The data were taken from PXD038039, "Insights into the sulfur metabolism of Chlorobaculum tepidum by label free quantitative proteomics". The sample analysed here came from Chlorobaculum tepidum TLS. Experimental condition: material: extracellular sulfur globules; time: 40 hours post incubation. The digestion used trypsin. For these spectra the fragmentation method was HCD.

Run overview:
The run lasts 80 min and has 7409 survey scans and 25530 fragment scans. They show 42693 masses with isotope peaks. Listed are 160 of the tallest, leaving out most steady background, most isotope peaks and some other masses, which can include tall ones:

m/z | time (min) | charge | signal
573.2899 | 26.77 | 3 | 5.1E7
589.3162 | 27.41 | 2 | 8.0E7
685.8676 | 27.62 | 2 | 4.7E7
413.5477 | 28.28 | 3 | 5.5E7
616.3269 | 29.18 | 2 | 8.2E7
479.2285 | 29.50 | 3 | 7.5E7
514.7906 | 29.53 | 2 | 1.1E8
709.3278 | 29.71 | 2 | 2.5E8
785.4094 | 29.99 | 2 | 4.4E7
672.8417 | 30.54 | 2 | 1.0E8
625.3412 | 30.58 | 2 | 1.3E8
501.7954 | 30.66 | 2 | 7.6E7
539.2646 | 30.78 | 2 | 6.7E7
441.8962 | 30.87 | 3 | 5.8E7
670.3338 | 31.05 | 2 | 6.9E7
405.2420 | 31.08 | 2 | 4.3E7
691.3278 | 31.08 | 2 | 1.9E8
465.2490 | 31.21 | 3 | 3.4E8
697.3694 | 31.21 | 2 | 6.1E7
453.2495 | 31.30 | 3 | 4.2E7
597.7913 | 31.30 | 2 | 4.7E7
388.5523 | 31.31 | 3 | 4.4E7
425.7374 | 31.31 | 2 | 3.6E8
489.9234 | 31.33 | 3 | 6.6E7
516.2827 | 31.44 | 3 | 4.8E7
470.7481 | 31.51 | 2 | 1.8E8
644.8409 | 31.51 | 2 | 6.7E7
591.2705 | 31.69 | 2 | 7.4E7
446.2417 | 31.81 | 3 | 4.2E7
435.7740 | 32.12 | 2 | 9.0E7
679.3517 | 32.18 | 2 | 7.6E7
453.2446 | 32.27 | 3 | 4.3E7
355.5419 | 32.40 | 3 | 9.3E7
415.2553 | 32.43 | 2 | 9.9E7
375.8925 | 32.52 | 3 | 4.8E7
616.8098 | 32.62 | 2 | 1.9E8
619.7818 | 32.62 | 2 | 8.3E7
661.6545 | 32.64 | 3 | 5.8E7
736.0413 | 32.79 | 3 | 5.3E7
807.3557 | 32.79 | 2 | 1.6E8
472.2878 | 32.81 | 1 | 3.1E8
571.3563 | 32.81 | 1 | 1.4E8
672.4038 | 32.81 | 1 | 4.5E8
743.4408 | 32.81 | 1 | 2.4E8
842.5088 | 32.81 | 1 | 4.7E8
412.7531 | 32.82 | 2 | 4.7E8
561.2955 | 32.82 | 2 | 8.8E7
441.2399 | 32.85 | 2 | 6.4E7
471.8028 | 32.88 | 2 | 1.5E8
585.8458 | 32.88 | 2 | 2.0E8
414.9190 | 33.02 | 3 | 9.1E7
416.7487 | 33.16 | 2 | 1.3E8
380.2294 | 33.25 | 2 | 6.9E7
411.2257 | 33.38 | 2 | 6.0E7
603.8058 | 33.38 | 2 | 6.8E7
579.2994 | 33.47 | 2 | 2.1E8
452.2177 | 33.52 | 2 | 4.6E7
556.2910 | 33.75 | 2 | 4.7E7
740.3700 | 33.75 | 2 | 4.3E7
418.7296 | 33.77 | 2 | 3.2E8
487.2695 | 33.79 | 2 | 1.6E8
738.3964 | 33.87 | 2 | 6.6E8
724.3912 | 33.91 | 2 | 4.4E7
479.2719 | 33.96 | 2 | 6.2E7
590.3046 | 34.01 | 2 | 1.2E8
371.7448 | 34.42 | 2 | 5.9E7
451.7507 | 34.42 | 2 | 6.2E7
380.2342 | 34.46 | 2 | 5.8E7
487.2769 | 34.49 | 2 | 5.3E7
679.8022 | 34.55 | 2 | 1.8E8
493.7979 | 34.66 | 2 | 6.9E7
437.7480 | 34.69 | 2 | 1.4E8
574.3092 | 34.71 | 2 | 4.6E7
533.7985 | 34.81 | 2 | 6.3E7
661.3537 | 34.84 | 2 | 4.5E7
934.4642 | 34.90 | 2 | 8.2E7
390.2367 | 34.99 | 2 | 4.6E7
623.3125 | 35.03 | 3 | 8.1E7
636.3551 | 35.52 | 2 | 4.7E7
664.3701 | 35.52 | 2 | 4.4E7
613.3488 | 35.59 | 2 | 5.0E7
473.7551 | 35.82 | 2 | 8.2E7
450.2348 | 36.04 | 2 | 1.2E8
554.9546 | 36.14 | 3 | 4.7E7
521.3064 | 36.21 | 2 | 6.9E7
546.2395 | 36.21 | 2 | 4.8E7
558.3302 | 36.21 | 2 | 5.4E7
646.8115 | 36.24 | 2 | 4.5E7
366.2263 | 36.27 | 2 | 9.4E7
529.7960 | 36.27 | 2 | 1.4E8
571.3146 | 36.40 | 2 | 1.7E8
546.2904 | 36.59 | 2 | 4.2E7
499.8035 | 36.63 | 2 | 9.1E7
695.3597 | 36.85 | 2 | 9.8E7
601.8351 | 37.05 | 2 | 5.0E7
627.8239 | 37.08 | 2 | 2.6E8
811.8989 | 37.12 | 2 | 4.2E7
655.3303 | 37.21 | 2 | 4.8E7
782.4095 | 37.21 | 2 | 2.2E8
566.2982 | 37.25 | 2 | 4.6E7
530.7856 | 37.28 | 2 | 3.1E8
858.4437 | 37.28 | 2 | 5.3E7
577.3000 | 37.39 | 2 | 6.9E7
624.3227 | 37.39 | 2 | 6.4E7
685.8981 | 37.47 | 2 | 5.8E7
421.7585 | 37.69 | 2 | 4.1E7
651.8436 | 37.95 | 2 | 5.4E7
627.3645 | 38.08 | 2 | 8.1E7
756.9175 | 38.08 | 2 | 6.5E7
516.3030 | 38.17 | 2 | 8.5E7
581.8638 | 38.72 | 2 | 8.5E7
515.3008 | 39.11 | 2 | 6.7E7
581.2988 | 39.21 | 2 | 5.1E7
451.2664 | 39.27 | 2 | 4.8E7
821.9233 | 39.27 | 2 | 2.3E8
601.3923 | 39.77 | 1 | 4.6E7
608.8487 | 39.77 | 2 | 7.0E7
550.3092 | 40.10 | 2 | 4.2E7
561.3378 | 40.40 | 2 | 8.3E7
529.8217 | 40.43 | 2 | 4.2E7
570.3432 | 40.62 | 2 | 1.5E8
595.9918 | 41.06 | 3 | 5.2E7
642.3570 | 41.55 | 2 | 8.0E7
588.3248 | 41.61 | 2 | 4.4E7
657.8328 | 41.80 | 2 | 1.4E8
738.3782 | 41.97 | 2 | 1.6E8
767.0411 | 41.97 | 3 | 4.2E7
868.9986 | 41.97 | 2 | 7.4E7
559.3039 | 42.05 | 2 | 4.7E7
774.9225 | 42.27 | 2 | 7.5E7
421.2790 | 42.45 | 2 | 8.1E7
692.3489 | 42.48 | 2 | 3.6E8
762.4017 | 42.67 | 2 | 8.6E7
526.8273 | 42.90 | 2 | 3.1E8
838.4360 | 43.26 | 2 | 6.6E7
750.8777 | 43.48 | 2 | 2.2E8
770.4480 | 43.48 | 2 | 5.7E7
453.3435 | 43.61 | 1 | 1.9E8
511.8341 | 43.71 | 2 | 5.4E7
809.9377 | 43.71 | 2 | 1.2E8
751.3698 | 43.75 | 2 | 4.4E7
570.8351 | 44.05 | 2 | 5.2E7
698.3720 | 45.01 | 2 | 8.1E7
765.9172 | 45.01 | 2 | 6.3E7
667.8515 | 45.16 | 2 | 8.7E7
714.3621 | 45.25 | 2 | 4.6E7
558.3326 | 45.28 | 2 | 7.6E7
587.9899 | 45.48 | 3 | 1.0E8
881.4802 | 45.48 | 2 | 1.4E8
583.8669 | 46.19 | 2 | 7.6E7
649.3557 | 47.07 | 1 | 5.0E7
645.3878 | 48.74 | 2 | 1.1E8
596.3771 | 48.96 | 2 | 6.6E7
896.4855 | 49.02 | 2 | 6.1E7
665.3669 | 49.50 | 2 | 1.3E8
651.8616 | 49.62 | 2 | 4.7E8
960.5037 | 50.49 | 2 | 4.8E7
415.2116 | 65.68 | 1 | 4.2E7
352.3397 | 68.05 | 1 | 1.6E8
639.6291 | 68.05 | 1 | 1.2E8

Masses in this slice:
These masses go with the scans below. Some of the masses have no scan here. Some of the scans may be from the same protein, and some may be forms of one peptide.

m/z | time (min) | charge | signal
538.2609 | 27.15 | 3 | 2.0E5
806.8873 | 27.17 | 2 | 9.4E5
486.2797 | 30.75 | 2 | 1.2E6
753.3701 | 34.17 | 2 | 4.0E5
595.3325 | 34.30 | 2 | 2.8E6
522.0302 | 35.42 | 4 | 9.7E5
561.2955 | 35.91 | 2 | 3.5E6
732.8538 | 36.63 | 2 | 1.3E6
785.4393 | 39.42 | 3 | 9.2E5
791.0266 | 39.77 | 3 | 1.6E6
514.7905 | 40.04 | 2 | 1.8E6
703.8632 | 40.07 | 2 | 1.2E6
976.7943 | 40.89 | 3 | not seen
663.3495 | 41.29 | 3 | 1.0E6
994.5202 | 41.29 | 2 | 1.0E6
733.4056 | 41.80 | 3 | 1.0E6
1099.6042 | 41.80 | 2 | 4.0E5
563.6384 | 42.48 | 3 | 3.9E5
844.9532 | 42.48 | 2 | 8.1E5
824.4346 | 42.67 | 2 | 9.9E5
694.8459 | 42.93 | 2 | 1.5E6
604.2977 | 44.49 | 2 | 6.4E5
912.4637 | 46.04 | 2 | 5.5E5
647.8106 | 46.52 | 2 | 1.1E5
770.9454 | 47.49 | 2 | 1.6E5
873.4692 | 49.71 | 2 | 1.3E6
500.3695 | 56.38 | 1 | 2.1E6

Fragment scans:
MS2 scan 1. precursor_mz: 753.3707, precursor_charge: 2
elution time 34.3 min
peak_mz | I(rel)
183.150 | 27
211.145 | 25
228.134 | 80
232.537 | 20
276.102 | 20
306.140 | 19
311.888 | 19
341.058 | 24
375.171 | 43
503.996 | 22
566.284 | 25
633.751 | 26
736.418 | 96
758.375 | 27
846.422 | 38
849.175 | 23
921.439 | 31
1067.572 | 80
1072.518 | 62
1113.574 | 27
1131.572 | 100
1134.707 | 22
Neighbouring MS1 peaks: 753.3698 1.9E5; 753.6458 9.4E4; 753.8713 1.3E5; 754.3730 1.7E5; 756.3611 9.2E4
Putative IDs:
1) VAGM[Oxidation]PLVEAAM[Oxidation]EGAK, probability 0.60
Source protein: Multidrug resistance protein, AcrB/AcrD family (CT1287, Q8KCX0), if the peptide is right
Marked peaks:
1131.572  y11
228.134  b3
1067.572  y11-CH4SO
375.171  b4
921.439  y9
1113.574  y11-H2O
566.284  y11++
276.102  AGM[Oxidation] internal

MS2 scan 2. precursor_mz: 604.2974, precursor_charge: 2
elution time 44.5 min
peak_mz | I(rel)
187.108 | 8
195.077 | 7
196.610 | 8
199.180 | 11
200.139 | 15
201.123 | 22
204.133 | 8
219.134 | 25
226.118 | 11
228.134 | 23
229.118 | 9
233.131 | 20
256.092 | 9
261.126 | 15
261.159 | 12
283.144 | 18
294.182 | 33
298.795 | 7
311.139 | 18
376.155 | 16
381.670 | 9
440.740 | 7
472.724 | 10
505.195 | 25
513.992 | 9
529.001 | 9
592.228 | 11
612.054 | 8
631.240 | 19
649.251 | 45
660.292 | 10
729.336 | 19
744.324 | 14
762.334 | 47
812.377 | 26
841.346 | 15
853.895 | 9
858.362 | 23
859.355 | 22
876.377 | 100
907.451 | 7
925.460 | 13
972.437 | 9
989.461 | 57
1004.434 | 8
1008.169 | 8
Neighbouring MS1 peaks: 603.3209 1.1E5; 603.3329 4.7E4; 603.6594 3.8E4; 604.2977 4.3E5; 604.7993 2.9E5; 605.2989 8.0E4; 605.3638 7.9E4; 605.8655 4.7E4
Putative IDs:
1) M[Oxidation]LDESGLNLIS, probability 0.99
Source protein: Succinate--CoA ligase [ADP-forming] subunit beta (sucC, Q8KFE7)
Marked peaks:
876.377  b8
989.461  b9
762.334  b7
649.251  b6
812.377  b8-CH4SO
219.134  y2
505.195  b4
228.134  LN internal
858.362  b8-H2O
201.123  y2-H2O
859.355  b8-NH3
233.131  a2
631.240  b6-H2O
376.155  b3
261.126  b2
200.139  LN-CO internal
744.324  b7-H2O
925.460  b9-CH4SO
592.228  b5
972.437  b9-NH3
229.118  LD internal

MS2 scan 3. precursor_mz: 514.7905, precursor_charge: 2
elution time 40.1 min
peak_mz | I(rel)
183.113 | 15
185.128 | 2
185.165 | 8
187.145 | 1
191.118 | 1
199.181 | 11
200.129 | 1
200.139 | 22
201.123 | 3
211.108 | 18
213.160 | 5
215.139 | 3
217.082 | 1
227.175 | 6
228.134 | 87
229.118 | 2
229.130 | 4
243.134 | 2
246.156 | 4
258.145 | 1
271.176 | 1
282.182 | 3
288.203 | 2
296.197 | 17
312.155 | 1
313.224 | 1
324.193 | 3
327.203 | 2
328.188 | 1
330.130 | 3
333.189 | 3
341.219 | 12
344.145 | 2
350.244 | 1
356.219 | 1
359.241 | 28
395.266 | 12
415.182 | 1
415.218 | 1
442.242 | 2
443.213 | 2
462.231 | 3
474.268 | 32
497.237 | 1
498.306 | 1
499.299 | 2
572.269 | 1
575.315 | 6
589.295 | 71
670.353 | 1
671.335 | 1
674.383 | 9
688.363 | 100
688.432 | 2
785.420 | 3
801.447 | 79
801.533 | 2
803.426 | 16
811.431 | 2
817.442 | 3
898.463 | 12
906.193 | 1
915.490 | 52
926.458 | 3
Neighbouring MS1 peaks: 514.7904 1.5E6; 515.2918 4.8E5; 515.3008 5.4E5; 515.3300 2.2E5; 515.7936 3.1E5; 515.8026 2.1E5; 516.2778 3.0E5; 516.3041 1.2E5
Putative IDs:
1) INIVDDLAR, probability 0.99
Source protein: Multidrug resistance protein, AcrB/AcrD family (CT1287, Q8KCX0)
Marked peaks:
688.363  y6
228.134  b2
801.447  y7
589.295  y5
915.490  y8
474.268  y4
359.241  y3
200.139  a2
211.108  b2-NH3
898.463  y8-NH3
341.219  b3
185.165  IV-CO internal
213.160  IV internal
229.130  y2-NH3
246.156  y2
201.123  DL-CO internal
330.130  VDD internal
324.193  b3-NH3
229.118  DL internal
443.213  IVDD internal
185.128  LA internal
327.203  NIV internal
344.145  DDL internal
572.269  y5-NH3
328.188  IVD internal
671.335  y6-NH3
415.182  DDLA internal
313.224  a3

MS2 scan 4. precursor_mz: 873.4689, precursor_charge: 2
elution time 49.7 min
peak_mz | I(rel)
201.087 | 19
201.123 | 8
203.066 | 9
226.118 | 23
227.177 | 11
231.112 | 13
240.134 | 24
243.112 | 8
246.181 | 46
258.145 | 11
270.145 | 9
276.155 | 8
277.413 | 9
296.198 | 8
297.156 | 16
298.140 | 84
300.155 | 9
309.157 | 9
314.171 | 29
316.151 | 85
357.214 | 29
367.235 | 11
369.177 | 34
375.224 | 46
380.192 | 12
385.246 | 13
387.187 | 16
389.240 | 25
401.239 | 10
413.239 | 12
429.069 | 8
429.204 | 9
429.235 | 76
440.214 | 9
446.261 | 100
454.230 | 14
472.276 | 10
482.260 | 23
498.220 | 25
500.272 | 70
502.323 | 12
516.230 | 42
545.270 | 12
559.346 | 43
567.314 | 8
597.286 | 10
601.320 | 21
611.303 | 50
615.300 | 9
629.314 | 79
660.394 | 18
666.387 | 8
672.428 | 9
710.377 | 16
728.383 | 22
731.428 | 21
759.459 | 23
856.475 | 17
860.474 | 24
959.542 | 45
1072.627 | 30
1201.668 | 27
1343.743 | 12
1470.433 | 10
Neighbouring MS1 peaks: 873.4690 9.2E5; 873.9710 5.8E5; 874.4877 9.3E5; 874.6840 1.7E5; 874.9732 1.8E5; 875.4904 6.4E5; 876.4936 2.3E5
Putative IDs:
1) FTGPAAEIVEAGTLLEK, probability 0.98
Source protein: Multidrug resistance protein, AcrB/AcrD family (CT1287, Q8KCX0)
Marked peaks:
959.542  y9
1072.627  y10
1201.668  y11
389.240  y3
860.474  y8
731.428  y7
660.394  y6
231.112  b2-H2O
1343.743  y13
502.323  y4
545.270  b6
258.145  y2-H2O
276.155  y2

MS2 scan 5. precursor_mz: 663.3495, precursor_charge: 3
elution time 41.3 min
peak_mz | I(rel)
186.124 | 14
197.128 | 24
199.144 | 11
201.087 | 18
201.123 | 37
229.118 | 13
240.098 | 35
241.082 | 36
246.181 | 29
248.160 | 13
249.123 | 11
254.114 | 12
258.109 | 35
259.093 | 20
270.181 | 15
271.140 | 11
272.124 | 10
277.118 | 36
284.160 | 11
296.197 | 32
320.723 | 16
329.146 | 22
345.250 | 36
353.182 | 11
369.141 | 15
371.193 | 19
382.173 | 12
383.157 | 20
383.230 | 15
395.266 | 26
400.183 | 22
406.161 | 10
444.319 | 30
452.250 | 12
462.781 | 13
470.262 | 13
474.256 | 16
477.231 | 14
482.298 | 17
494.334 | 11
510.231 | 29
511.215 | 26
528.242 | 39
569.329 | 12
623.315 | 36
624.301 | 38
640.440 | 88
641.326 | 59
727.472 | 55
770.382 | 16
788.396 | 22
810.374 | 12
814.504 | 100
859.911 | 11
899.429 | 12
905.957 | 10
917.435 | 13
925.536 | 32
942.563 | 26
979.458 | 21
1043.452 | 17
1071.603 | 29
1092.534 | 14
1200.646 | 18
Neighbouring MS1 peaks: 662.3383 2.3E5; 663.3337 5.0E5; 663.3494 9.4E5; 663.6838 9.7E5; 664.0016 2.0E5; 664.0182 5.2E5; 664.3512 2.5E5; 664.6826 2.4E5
Putative IDs:
1) QAAEQLFEEQSSPVVVVK, probability 0.99
Source protein: Succinate--CoA ligase [ADP-forming] subunit beta (sucC, Q8KFE7)
Marked peaks:
814.504  y8
640.440  y6
641.326  b6
727.472  y7
528.242  b5
624.301  b6-NH3
623.315  b6-H2O
241.082  EE-H2O internal
277.118  FE internal
345.250  y3
240.098  EQ-H2O internal
258.109  EQ internal
296.197  PVV internal
925.536  y9-NH3
444.319  y4
1071.603  y10
510.231  b5-H2O
246.181  y2
942.563  y9
511.215  b5-NH3
395.266  PVVV internal
197.128  PV internal
788.396  b7
329.146  AEQ internal
400.183  b4
259.093  EE internal
383.157  b4-NH3
371.193  EQL internal
201.087  AE internal
1200.646  y11
770.382  b7-H2O
320.723  y6++
383.230  SPVV internal
917.435  b8
462.781  y9-H2O++
899.429  b8-H2O
382.173  b4-H2O
254.114  b3-NH3
284.160  SPV internal
353.182  EQL-H2O internal
494.334  PVVVV internal
199.144  VV internal
249.123  FE-CO internal
271.140  b3
272.124  AAE internal
406.161  FEE internal

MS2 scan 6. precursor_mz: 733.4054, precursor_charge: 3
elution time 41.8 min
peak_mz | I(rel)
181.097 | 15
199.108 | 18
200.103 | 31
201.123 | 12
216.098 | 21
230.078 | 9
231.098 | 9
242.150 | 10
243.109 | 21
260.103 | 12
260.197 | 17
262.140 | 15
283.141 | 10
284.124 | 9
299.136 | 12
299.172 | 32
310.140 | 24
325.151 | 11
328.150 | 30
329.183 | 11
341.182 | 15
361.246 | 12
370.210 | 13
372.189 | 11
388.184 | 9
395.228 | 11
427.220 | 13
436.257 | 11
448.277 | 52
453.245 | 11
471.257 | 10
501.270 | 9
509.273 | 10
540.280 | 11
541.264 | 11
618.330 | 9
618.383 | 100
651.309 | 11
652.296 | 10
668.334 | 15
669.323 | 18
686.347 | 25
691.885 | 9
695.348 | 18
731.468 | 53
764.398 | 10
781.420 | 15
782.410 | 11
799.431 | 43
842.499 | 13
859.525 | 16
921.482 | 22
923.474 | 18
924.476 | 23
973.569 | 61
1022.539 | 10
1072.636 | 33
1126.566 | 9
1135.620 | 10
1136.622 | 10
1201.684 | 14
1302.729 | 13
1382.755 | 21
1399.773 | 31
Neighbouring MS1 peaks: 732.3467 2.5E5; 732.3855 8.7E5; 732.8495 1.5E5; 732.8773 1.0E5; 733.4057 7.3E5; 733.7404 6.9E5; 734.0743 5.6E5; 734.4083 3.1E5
Putative IDs:
1) VAQATSQLPTEVNQIGISTIK, probability 0.99
Source protein: Multidrug resistance protein, AcrB/AcrD family (CT1287, Q8KCX0)
Marked peaks:
618.383  y6
973.569  y9
731.468  y7
448.277  y4
799.431  b8
1072.636  y10
299.172  b3
1399.773  y13
200.103  AQ internal
328.150  PTE internal
686.347  b7
310.140  PTE-H2O internal
1382.755  y13-NH3
243.109  NQ internal
216.098  SQ internal
669.323  b7-NH3
199.108  PT internal
260.197  y2
859.525  y8
181.097  PT-H2O internal
668.334  b7-H2O
781.420  b8-H2O
1201.684  y11
427.220  PTEV internal
1302.729  y12
842.499  y8-NH3
370.210  b4
361.246  y3
201.123  IS internal
372.189  AQAT internal
782.410  b8-NH3
541.264  b6-NH3
453.245  b5-H2O
329.183  SQL internal
540.280  b6-H2O
242.150  QL internal
471.257  b5
1126.566  b11
691.885  y13-NH3++
388.184  QATS internal
231.098  TE internal

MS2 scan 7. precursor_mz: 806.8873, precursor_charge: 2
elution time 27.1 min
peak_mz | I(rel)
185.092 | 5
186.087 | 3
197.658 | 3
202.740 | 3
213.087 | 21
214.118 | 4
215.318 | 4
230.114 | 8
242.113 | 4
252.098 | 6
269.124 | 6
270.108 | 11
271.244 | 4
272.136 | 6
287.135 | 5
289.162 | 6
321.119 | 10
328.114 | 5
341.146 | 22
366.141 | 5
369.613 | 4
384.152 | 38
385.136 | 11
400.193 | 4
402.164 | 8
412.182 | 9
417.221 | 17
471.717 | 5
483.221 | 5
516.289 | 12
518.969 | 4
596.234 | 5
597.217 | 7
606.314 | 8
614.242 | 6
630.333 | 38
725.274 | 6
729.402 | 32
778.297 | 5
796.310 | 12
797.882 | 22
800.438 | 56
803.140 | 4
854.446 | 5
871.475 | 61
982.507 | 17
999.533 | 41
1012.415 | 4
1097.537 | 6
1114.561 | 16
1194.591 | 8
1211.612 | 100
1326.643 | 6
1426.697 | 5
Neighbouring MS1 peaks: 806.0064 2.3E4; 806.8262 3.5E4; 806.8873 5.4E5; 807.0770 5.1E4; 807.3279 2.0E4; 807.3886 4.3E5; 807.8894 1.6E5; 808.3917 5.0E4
Putative IDs:
1) QGTDPDQAAVNVQNR, probability 0.99
Source protein: Multidrug resistance protein, AcrB/AcrD family (CT1287, Q8KCX0)
Marked peaks:
1211.612  y11
871.475  y8
800.438  y7
999.533  y9
384.152  b4-H2O
630.333  y5
729.402  y6
341.146  PDQ internal
797.882  prec-H2O++
213.087  DP internal
417.221  y3
982.507  y9-NH3
1114.561  y10
796.310  b8-NH3
516.289  y4
270.108  b3-NH3
385.136  b4-NH3
412.182  PDQA internal
402.164  b4
1194.591  y11-NH3
606.314  y11++
597.217  b6-NH3
269.124  b3-H2O
1097.537  y10-NH3
1326.643  y12
289.162  y2
272.136  y2-NH3
725.274  b7-NH3
614.242  b6
287.135  b3
854.446  y8-NH3
596.234  b6-H2O
185.092  DP-CO internal
483.221  PDQAA internal
328.114  DPD internal
400.193  y3-NH3
214.118  VN internal
186.087  b2

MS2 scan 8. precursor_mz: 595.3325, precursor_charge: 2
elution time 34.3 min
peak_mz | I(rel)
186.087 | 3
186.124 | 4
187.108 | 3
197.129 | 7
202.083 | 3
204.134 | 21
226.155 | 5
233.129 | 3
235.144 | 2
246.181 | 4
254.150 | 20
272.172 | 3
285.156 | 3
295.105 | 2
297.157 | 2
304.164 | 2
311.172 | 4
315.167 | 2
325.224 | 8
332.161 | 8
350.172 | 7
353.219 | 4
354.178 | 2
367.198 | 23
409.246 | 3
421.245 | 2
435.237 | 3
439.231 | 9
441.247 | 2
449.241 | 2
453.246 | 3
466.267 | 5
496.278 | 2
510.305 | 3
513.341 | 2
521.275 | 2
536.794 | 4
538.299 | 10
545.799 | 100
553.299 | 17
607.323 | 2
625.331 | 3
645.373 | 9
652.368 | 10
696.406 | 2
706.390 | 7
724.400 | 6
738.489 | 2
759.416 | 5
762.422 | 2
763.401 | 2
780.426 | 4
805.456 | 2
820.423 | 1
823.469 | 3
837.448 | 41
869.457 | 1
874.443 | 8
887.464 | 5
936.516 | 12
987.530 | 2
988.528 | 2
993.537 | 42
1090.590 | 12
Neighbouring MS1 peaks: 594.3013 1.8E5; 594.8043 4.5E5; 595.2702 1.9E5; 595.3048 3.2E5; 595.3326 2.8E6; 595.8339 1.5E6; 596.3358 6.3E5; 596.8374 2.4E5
Putative IDs:
1) VPGVGQVSVYGK, probability 0.99
Source protein: Multidrug resistance protein, AcrB/AcrD family (CT1287, Q8KCX0)
Marked peaks:
545.799  y11++
993.537  y10
837.448  y8
367.198  y3
204.134  y2
254.150  b3
553.299  y5
936.516  y9
1090.590  y11
538.299  b6
652.368  y6
439.231  PGVGQ internal
325.224  a4
197.129  b2
706.390  b8-H2O
350.172  y3-NH3
724.400  b8
226.155  a3
466.267  y4
186.124  y2-H2O
780.426  y7
311.172  PGVG internal
353.219  b4
536.794  y11-H2O++
510.305  a6
285.156  VGQ internal
187.108  y2-NH3
186.087  GQ internal
823.469  b9
763.401  y7-NH3
521.275  b6-NH3
449.241  y4-NH3
762.422  y7-H2O
696.406  a8
805.456  b9-H2O
820.423  y8-NH3
Likely also present: NSIDNPIYPR/2 at m/z 594.80, with b2 202.083, y2 272.172, b3 315.167, y3 435.237, y5 645.373, y6 759.416, y7 874.443, y8 987.530

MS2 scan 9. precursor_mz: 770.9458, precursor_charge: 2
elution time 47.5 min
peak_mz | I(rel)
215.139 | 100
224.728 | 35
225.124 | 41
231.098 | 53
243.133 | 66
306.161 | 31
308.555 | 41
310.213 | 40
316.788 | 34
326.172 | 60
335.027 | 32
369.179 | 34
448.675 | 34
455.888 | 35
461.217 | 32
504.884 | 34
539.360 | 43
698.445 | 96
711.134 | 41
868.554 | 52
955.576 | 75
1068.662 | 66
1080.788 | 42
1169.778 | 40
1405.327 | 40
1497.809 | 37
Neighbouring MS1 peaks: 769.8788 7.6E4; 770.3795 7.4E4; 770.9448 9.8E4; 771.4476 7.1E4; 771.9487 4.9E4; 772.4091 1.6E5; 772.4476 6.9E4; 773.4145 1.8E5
Putative IDs:
1) EITEISGLPLVIEK, probability 0.90
Source protein: CRISPR-associated protein, CT1978 family (CT1978, Q8KB20)
Marked peaks:
215.139  a2
698.445  y6
955.576  y9
1068.662  y10
243.133  b2
326.172  b3-H2O
231.098  TE internal
868.554  y8
225.124  b2-H2O
310.213  PLV internal

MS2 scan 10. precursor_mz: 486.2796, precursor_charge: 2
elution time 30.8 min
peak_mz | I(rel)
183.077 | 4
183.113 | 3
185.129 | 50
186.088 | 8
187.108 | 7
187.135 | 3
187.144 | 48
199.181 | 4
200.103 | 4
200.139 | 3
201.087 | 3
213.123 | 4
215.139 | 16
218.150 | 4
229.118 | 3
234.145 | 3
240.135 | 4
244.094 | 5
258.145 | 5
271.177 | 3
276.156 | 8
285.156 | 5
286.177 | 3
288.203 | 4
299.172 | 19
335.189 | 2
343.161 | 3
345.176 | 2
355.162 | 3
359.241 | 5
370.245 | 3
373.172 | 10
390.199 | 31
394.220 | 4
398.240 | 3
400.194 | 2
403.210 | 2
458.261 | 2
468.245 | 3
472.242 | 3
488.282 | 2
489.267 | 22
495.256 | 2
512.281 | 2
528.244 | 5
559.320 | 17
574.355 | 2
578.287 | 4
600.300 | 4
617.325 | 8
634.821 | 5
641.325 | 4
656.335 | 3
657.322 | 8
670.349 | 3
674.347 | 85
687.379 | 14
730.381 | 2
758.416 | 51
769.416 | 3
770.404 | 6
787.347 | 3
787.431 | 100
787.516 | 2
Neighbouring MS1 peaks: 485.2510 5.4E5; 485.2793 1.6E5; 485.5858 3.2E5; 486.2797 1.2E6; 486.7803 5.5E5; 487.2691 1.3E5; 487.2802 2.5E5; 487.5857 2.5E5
Putative IDs:
1) AILGQVNEK, probability 0.99
Source protein: Multidrug resistance protein, AcrB/AcrD family (CT1287, Q8KCX0)
Marked peaks:
787.431  y7
674.347  y6
185.129  b2
390.199  y3
489.267  y4
299.172  LGQ internal
373.172  y3-NH3
186.088  GQ internal
657.322  y6-NH3
617.325  y5
276.156  y2
770.404  y7-NH3
244.094  NE internal
285.156  GQV internal
258.145  y2-H2O
600.300  y5-NH3
394.220  y7++
343.161  VNE internal
472.242  y4-NH3
656.335  y6-H2O
398.240  LGQV internal
769.416  y7-H2O
Likely also present: TLAQAEALR/2 at m/z 486.78, with b2 215.139, b3 286.177, y2 288.203, y3 359.241, y4 488.282, y5 559.320, y6 687.379, y7 758.416

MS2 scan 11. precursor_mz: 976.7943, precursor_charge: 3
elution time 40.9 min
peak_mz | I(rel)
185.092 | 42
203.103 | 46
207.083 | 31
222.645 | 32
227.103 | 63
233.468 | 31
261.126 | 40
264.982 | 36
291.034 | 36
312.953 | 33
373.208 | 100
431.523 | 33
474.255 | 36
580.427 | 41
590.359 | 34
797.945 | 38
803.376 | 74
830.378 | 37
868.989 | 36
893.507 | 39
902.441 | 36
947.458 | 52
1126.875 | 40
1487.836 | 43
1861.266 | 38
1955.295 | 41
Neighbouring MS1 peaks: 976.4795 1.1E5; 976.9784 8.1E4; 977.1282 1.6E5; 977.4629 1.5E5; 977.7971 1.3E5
Putative IDs:
1) TTSSNVLM[Oxidation]VSTEGGM[Oxidation]EIEKVAEETPEK, probability 0.60
Source protein: Succinate--CoA ligase [ADP-forming] subunit beta (sucC, Q8KFE7), if the peptide is right
Marked peaks:
373.208  y3
803.376  y7
203.103  b2
185.092  b2-H2O
474.255  y4
902.441  y8

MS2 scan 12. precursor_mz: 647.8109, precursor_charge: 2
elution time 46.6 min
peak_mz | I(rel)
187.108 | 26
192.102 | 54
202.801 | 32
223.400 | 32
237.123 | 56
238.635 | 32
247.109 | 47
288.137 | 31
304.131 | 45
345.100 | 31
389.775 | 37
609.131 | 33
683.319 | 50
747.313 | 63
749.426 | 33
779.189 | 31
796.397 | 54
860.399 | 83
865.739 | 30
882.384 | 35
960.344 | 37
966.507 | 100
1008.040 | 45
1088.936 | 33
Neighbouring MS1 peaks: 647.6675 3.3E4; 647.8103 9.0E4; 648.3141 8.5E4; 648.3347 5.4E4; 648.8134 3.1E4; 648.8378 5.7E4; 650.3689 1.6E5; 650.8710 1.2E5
Putative IDs:
1) YTGILDYFM[Oxidation]R, probability 0.60
Source protein: Multidrug resistance protein, AcrB/AcrD family (CT1287, Q8KCX0), if the peptide is right
Marked peaks:
966.507  y8-CH4SO
860.399  y6
747.313  y5
237.123  a2
796.397  y6-CH4SO
683.319  y5-CH4SO
247.109  b2-H2O
304.131  b3-H2O

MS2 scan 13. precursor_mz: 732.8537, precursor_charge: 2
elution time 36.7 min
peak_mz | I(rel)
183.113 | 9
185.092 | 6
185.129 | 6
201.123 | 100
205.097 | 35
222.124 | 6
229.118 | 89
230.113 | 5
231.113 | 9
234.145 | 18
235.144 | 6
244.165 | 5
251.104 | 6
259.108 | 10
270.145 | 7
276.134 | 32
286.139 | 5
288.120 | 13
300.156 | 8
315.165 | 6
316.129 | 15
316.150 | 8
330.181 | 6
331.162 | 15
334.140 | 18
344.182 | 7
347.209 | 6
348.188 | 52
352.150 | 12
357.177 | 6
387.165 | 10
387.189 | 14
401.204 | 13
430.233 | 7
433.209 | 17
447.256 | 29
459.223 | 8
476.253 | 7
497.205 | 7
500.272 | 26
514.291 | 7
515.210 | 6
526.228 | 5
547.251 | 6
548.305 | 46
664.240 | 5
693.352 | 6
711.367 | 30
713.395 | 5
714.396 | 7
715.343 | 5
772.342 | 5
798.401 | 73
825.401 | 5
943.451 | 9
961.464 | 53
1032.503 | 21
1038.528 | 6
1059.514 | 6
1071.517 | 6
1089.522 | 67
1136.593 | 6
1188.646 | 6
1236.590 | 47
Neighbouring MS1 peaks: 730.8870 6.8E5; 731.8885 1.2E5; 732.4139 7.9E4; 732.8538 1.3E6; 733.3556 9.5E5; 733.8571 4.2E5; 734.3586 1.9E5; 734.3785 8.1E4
Putative IDs:
1) VEFGAYSYTVNSK, probability 0.99
Source protein: Multidrug resistance protein, AcrB/AcrD family (CT1287, Q8KCX0)
Marked peaks:
201.123  a2
229.118  b2
798.401  y7
1089.522  y10
961.464  y8
348.188  y3
1236.590  y11
548.305  y5
205.097  FG internal
276.134  FGA internal
711.367  y6
447.256  y4
1032.503  y9
234.145  y2
334.140  EFG internal
433.209  b4
331.162  y3-NH3
316.129  EFG-H2O internal
352.150  SYT internal
943.451  y8-H2O
430.233  y4-NH3
330.181  y3-H2O
1071.517  y10-H2O
693.352  y6-H2O
251.104  YS internal
315.165  TVN internal

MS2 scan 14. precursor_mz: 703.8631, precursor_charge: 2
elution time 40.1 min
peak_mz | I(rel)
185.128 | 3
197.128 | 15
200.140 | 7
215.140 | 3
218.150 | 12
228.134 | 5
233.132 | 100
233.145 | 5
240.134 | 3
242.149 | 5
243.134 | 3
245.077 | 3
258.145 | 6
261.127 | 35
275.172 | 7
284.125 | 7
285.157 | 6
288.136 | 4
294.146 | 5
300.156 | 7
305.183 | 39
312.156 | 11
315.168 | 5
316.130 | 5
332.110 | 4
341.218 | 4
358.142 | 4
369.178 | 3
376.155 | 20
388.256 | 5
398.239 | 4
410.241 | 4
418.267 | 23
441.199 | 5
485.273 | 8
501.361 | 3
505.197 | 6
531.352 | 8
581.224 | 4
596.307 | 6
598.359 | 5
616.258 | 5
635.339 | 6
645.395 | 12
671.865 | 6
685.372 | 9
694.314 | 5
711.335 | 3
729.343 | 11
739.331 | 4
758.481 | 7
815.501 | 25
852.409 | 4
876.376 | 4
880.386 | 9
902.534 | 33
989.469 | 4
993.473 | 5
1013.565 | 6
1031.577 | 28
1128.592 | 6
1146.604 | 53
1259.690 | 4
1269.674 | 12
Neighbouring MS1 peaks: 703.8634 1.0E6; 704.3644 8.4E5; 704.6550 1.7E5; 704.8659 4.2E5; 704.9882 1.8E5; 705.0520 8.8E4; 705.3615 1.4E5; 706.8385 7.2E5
Against scan 2, this peptide measures about 199.13 Da heavier. Recurring here: scan 2's b2, b3, b4, b8 and b9. Moved by the same mass: that scan's y2 to 418.267 (y4 here).
Putative IDs:
1) M[Oxidation]LDESGLNLISAK, probability 0.99
Source protein: Succinate--CoA ligase [ADP-forming] subunit beta (sucC, Q8KFE7)
Marked peaks:
233.132  a2
1146.604  y11
305.183  y3
261.127  b2
902.534  y9
1031.577  y10
815.501  y8
418.267  y4
376.155  b3
197.128  b2-CH4SO
218.150  y2
645.395  y6
312.156  b3-CH4SO
531.352  y5
758.481  y7
200.140  y2-H2O
285.157  GLN internal
1013.565  y10-H2O
258.145  SGL internal
671.865  prec-CH4SO++
1128.592  y11-H2O
505.197  b4
441.199  b4-CH4SO
228.134  LN internal
398.239  GLNL internal
1259.690  y12
358.142  b3-H2O
341.218  LNL internal
876.376  b8
989.469  b9
332.110  DES internal
240.134  SGL-H2O internal
245.077  DE internal

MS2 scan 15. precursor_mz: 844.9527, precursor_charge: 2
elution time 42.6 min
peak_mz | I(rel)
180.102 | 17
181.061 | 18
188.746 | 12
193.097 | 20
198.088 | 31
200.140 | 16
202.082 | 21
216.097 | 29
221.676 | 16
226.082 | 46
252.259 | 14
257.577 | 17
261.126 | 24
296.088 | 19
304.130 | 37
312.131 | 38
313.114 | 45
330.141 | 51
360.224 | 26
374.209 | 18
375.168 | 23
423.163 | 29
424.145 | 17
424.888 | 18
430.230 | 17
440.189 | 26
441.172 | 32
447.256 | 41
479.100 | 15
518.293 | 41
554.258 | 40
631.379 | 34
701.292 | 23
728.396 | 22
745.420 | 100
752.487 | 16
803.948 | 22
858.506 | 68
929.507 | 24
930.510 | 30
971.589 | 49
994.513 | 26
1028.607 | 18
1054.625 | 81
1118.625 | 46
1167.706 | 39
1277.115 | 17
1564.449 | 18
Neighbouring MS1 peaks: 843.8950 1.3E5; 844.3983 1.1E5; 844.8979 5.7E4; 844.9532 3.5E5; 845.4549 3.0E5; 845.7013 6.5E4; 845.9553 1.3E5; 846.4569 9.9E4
Putative IDs:
1) QNSQIM[Oxidation]LINLASNVK, probability 0.99
Source protein: Multidrug resistance protein, AcrB/AcrD family (CT1287, Q8KCX0)
Marked peaks:
745.420  y7
1054.625  y10-CH4SO
858.506  y8
330.141  b3
971.589  y9
1118.625  y10
226.082  b2-NH3
313.114  b3-NH3
518.293  y5
447.256  y4
554.258  b5-NH3
1167.706  y11-CH4SO
312.131  b3-H2O
631.379  y6
441.172  b4-NH3
198.088  SQ-H2O internal
216.097  SQ internal
440.189  b4-H2O
360.224  y3
261.126  IM[Oxidation] internal
701.292  b6-NH3
728.396  y7-NH3
202.082  NS internal
374.209  IM[Oxidation]L internal
430.230  y4-NH3

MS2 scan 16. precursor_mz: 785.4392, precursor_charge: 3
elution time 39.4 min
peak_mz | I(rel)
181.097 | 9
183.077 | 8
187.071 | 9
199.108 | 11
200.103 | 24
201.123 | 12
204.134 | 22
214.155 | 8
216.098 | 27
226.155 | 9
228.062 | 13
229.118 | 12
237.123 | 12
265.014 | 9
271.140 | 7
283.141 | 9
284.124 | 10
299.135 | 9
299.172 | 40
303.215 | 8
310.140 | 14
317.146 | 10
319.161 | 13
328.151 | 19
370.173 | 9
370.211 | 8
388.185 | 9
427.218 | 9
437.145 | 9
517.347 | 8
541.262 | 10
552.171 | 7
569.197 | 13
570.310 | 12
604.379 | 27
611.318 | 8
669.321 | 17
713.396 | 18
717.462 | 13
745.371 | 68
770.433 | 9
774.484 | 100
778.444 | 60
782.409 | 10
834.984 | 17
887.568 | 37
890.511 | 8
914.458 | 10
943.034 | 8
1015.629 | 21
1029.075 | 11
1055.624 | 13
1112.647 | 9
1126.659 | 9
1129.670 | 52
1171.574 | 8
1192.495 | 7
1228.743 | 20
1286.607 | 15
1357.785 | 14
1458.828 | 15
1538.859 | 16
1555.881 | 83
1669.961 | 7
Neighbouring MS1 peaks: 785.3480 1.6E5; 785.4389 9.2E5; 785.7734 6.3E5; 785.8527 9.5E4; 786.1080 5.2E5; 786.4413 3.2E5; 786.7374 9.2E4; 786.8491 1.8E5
Against scan 6, the neutral mass is about 156.10 Da heavier. Shared peaks include that scan's b3 and b4. Moved by the same mass: that scan's y3 to 517.347 (y4 here), y4 to 604.379 (y5 here), y6 to 774.484 (y7 here), y7 to 887.568 (y8 here), y8 to 1015.629 (y9 here).
Putative IDs:
1) VAQATSQLPTEVNQIGISTIKR, probability 0.99
Source protein: Multidrug resistance protein, AcrB/AcrD family (CT1287, Q8KCX0)
Marked peaks:
774.484  y7
1555.881  y14
778.444  y14++
1129.670  y10
299.172  b3
887.568  y8
216.098  SQ internal
604.379  y5
200.103  AQ internal
1015.629  y9
1228.743  y11
328.151  PTE internal
834.984  y15++
669.321  b7-NH3
1538.859  y14-NH3
1458.828  y13
310.140  PTE-H2O internal
1357.785  y12
717.462  y6
201.123  IS internal
229.118  EV internal
199.108  PT internal
782.409  b8-NH3
541.262  b6-NH3
317.146  TSQ internal
299.135  TSQ-H2O internal
181.097  PT-H2O internal
427.218  PTEV internal
388.185  QATS internal
1112.647  y10-NH3
303.215  y2
370.211  b4
517.347  y4
890.511  y16-NH3++
271.140  AQA internal

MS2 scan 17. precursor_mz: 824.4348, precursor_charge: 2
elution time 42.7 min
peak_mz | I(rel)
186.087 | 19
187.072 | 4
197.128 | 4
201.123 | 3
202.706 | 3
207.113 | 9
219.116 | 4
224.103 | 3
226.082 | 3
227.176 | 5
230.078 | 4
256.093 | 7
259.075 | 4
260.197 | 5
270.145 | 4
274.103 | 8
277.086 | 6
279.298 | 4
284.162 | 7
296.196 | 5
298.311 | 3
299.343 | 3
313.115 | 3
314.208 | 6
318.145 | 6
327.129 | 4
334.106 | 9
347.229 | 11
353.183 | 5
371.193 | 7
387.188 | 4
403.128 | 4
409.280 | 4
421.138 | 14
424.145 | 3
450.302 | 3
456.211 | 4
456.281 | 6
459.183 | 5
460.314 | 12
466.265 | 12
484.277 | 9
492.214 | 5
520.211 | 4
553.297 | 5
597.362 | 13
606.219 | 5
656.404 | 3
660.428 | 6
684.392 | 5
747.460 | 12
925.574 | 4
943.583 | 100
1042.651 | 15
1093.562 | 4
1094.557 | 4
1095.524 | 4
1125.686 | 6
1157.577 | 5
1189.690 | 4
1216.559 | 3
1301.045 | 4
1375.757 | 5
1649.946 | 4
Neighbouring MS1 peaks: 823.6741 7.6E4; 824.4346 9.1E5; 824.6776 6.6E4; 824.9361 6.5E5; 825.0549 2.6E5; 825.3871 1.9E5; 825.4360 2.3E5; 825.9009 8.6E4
Putative IDs:
1) NASGEM[Oxidation]VPVSSIISLK, probability 0.99
Source protein: Multidrug resistance protein, AcrB/AcrD family (CT1287, Q8KCX0)
Marked peaks:
943.583  y9
186.087  b2
1042.651  y10
421.138  SGEM[Oxidation] internal
597.362  PVSSII internal
747.460  y7
460.314  y4
347.229  y3
484.277  PVSSI internal
334.106  GEM[Oxidation] internal
274.103  SGE internal
371.193  PVSS internal
256.093  b3-NH3
284.162  PVS internal
277.086  EM[Oxidation] internal
314.208  SII internal
1125.686  y11-CH4SO
660.428  y6
296.196  VPV internal
606.219  b6
260.197  y2
227.176  II internal
459.183  b5
1375.757  y13
925.574  y9-H2O
259.075  EM[Oxidation]-H2O internal
197.128  VP internal
1189.690  y11
187.072  GE internal
201.123  SI internal
313.115  b4-NH3

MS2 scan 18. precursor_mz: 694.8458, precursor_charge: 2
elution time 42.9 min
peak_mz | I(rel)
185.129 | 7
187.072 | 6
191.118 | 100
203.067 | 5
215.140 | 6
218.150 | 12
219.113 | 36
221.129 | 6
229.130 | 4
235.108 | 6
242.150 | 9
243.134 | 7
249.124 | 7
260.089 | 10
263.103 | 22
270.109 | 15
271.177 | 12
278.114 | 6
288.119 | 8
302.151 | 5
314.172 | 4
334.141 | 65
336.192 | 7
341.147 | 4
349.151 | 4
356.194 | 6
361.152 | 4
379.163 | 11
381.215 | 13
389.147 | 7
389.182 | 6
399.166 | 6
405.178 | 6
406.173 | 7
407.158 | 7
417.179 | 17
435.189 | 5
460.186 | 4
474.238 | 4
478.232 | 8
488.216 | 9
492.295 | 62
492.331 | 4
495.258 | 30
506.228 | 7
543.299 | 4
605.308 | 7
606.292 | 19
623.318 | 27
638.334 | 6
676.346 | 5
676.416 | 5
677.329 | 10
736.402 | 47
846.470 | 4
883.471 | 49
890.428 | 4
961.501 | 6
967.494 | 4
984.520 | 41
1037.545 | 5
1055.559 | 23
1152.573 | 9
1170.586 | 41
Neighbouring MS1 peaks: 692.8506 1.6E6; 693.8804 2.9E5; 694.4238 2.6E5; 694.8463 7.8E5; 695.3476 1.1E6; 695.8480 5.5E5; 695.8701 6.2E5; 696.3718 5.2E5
Putative IDs:
1) AFDATFLQNYAK, probability 0.99
Source protein: Multidrug resistance protein, AcrB/AcrD family (CT1287, Q8KCX0)
Marked peaks:
191.118  a2
334.141  b3
883.471  y7
736.402  y6
984.520  y8
1170.586  y10
219.113  b2
495.258  y4
623.318  y5
1055.559  y9
263.103  FD internal
606.292  y5-NH3
270.109  DAT-H2O internal
381.215  y3
218.150  y2
1152.573  y10-H2O
488.216  b5-H2O
242.150  LQ internal
288.119  DAT internal
478.232  y4-NH3
249.124  TF internal
406.173  QNY internal
506.228  b5
405.178  b4
235.108  YA internal
187.072  DA internal
221.129  TF-CO internal
278.114  NY internal
356.194  LQN internal
435.189  FDAT internal
1037.545  y9-H2O
349.151  NYA internal
967.494  y8-NH3

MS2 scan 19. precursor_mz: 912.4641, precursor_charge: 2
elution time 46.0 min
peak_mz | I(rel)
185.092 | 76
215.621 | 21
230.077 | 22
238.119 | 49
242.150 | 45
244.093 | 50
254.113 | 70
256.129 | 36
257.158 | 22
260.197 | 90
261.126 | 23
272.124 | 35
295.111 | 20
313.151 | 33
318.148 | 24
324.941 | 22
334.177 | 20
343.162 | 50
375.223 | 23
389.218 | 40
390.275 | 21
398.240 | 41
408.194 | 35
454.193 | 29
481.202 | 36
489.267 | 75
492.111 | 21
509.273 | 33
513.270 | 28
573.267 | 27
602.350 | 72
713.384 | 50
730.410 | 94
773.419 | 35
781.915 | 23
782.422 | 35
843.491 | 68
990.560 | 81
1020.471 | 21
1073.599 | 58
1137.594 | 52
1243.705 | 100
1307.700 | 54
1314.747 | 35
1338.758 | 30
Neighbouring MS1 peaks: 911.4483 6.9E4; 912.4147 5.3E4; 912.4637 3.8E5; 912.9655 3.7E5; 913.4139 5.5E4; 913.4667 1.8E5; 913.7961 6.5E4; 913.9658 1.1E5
Putative IDs:
1) SSSPSAGLM[Oxidation]FIQLNDLK, probability 0.99
Source protein: Multidrug resistance protein, AcrB/AcrD family (CT1287, Q8KCX0)
Marked peaks:
1243.705  y11-CH4SO
730.410  y6
260.197  y2
990.560  y8
489.267  y4
602.350  y5
254.113  SSP-H2O internal
843.491  y7
1073.599  y9-CH4SO
1307.700  y11
1137.594  y9
244.093  b3-H2O
343.162  LND internal
713.384  y6-NH3
238.119  PSA-H2O internal
242.150  AGL internal
389.218  FIQ internal
256.129  PSA internal
408.194  LM[Oxidation]F internal
1314.747  y12-CH4SO
782.422  y14++ M+1
272.124  SSP internal
313.151  PSAG internal
573.267  PSAGLM[Oxidation] internal
318.148  GLM[Oxidation] internal
781.915  y14++
375.223  y3

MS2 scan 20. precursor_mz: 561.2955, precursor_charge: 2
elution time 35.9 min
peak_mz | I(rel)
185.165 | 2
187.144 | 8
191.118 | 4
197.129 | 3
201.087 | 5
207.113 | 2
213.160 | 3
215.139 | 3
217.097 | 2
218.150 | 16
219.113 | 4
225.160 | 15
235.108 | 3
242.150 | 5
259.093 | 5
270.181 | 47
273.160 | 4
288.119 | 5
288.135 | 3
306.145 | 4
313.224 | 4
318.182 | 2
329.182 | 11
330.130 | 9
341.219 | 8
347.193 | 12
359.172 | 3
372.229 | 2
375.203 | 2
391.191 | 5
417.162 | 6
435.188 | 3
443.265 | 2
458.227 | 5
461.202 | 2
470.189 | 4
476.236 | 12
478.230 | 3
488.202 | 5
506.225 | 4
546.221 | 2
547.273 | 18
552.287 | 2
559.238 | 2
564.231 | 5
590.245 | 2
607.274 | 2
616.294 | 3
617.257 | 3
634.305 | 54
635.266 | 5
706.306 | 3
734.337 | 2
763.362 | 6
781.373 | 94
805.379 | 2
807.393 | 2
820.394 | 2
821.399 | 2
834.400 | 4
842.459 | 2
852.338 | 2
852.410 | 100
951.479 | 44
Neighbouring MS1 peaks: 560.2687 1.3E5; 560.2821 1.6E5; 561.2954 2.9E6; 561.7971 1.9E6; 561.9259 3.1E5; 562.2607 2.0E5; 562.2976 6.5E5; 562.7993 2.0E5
Putative IDs:
1) GIVAFSAEEAK, probability 0.99
Source protein: Succinate--CoA ligase [ADP-forming] subunit beta (sucC, Q8KFE7)
Marked peaks:
852.410  y8
781.373  y7
634.305  y6
270.181  b3
951.479  y9
547.273  y5
218.150  y2
347.193  y3
476.236  y4
329.182  y3-H2O
330.130  AEE internal
341.219  b4
417.162  SAEE internal
763.362  y7-H2O
259.093  EE internal
391.191  y7++
458.227  y4-H2O
288.119  SAE internal
201.087  AE internal
306.145  AFS internal
191.118  AF-CO internal
834.400  y8-H2O
313.224  a4
219.113  AF internal
435.188  FSAE internal
288.135  AFS-H2O internal
235.108  FS internal
616.294  y6-H2O
213.160  IV internal
552.287  prec-H2O++
185.165  IV-CO internal
318.182  VAF internal
207.113  FS-CO internal
217.097  FS-H2O internal

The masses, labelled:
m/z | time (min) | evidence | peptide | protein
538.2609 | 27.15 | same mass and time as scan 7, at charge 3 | QGTDPDQAAVNVQNR | Multidrug resistance protein, AcrB/AcrD family (Q8KCX0)
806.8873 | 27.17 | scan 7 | QGTDPDQAAVNVQNR | Multidrug resistance protein, AcrB/AcrD family (Q8KCX0)
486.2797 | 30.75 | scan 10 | AILGQVNEK | Multidrug resistance protein, AcrB/AcrD family (Q8KCX0)
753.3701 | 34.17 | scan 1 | VAGM[Oxidation]PLVEAAM[Oxidation]EGAK (uncertain) | Multidrug resistance protein, AcrB/AcrD family (Q8KCX0), if the peptide is right
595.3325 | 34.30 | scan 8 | VPGVGQVSVYGK | Multidrug resistance protein, AcrB/AcrD family (Q8KCX0)
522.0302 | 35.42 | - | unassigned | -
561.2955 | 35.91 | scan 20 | GIVAFSAEEAK | sucC
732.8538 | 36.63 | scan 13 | VEFGAYSYTVNSK | Multidrug resistance protein, AcrB/AcrD family (Q8KCX0)
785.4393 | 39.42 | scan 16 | VAQATSQLPTEVNQIGISTIKR | Multidrug resistance protein, AcrB/AcrD family (Q8KCX0)
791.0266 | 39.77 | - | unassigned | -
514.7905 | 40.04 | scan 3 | INIVDDLAR | Multidrug resistance protein, AcrB/AcrD family (Q8KCX0)
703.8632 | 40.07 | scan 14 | M[Oxidation]LDESGLNLISAK | sucC
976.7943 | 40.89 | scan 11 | TTSSNVLM[Oxidation]VSTEGGM[Oxidation]EIEKVAEETPEK (uncertain) | sucC, if the peptide is right
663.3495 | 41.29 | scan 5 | QAAEQLFEEQSSPVVVVK | sucC
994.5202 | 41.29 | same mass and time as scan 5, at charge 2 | QAAEQLFEEQSSPVVVVK | sucC
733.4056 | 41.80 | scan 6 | VAQATSQLPTEVNQIGISTIK | Multidrug resistance protein, AcrB/AcrD family (Q8KCX0)
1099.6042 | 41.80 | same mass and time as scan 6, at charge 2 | VAQATSQLPTEVNQIGISTIK | Multidrug resistance protein, AcrB/AcrD family (Q8KCX0)
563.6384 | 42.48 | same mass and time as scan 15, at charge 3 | QNSQIM[Oxidation]LINLASNVK | Multidrug resistance protein, AcrB/AcrD family (Q8KCX0)
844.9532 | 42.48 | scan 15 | QNSQIM[Oxidation]LINLASNVK | Multidrug resistance protein, AcrB/AcrD family (Q8KCX0)
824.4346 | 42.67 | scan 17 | NASGEM[Oxidation]VPVSSIISLK | Multidrug resistance protein, AcrB/AcrD family (Q8KCX0)
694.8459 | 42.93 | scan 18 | AFDATFLQNYAK | Multidrug resistance protein, AcrB/AcrD family (Q8KCX0)
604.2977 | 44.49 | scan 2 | M[Oxidation]LDESGLNLIS | sucC
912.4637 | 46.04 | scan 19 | SSSPSAGLM[Oxidation]FIQLNDLK | Multidrug resistance protein, AcrB/AcrD family (Q8KCX0)
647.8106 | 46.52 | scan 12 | YTGILDYFM[Oxidation]R (uncertain) | Multidrug resistance protein, AcrB/AcrD family (Q8KCX0), if the peptide is right
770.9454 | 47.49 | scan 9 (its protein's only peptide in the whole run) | EITEISGLPLVIEK | CRISPR-associated protein, CT1978 family (Q8KB20) (rests on one peptide)
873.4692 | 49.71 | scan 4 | FTGPAAEIVEAGTLLEK | Multidrug resistance protein, AcrB/AcrD family (Q8KCX0)
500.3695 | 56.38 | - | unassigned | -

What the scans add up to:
- Scans 2, 5, 14 and 20: 4 peptides of Succinate--CoA ligase [ADP-forming] subunit beta (sucC, Q8KFE7). These scans cover residues 22-50 and 364-376 of its 392 residues. Scan 11 may belong here too.
- Scans 3, 4, 6, 7, 8, 10, 13, 15, 16, 17, 18 and 19: 12 peptides of Multidrug resistance protein, AcrB/AcrD family (CT1287, Q8KCX0). These scans cover residues 96-180, 266-278, 623-639, 649-657, 795-810 and 1038-1054 of its 1063 residues. Scans 1 and 12 may belong here too.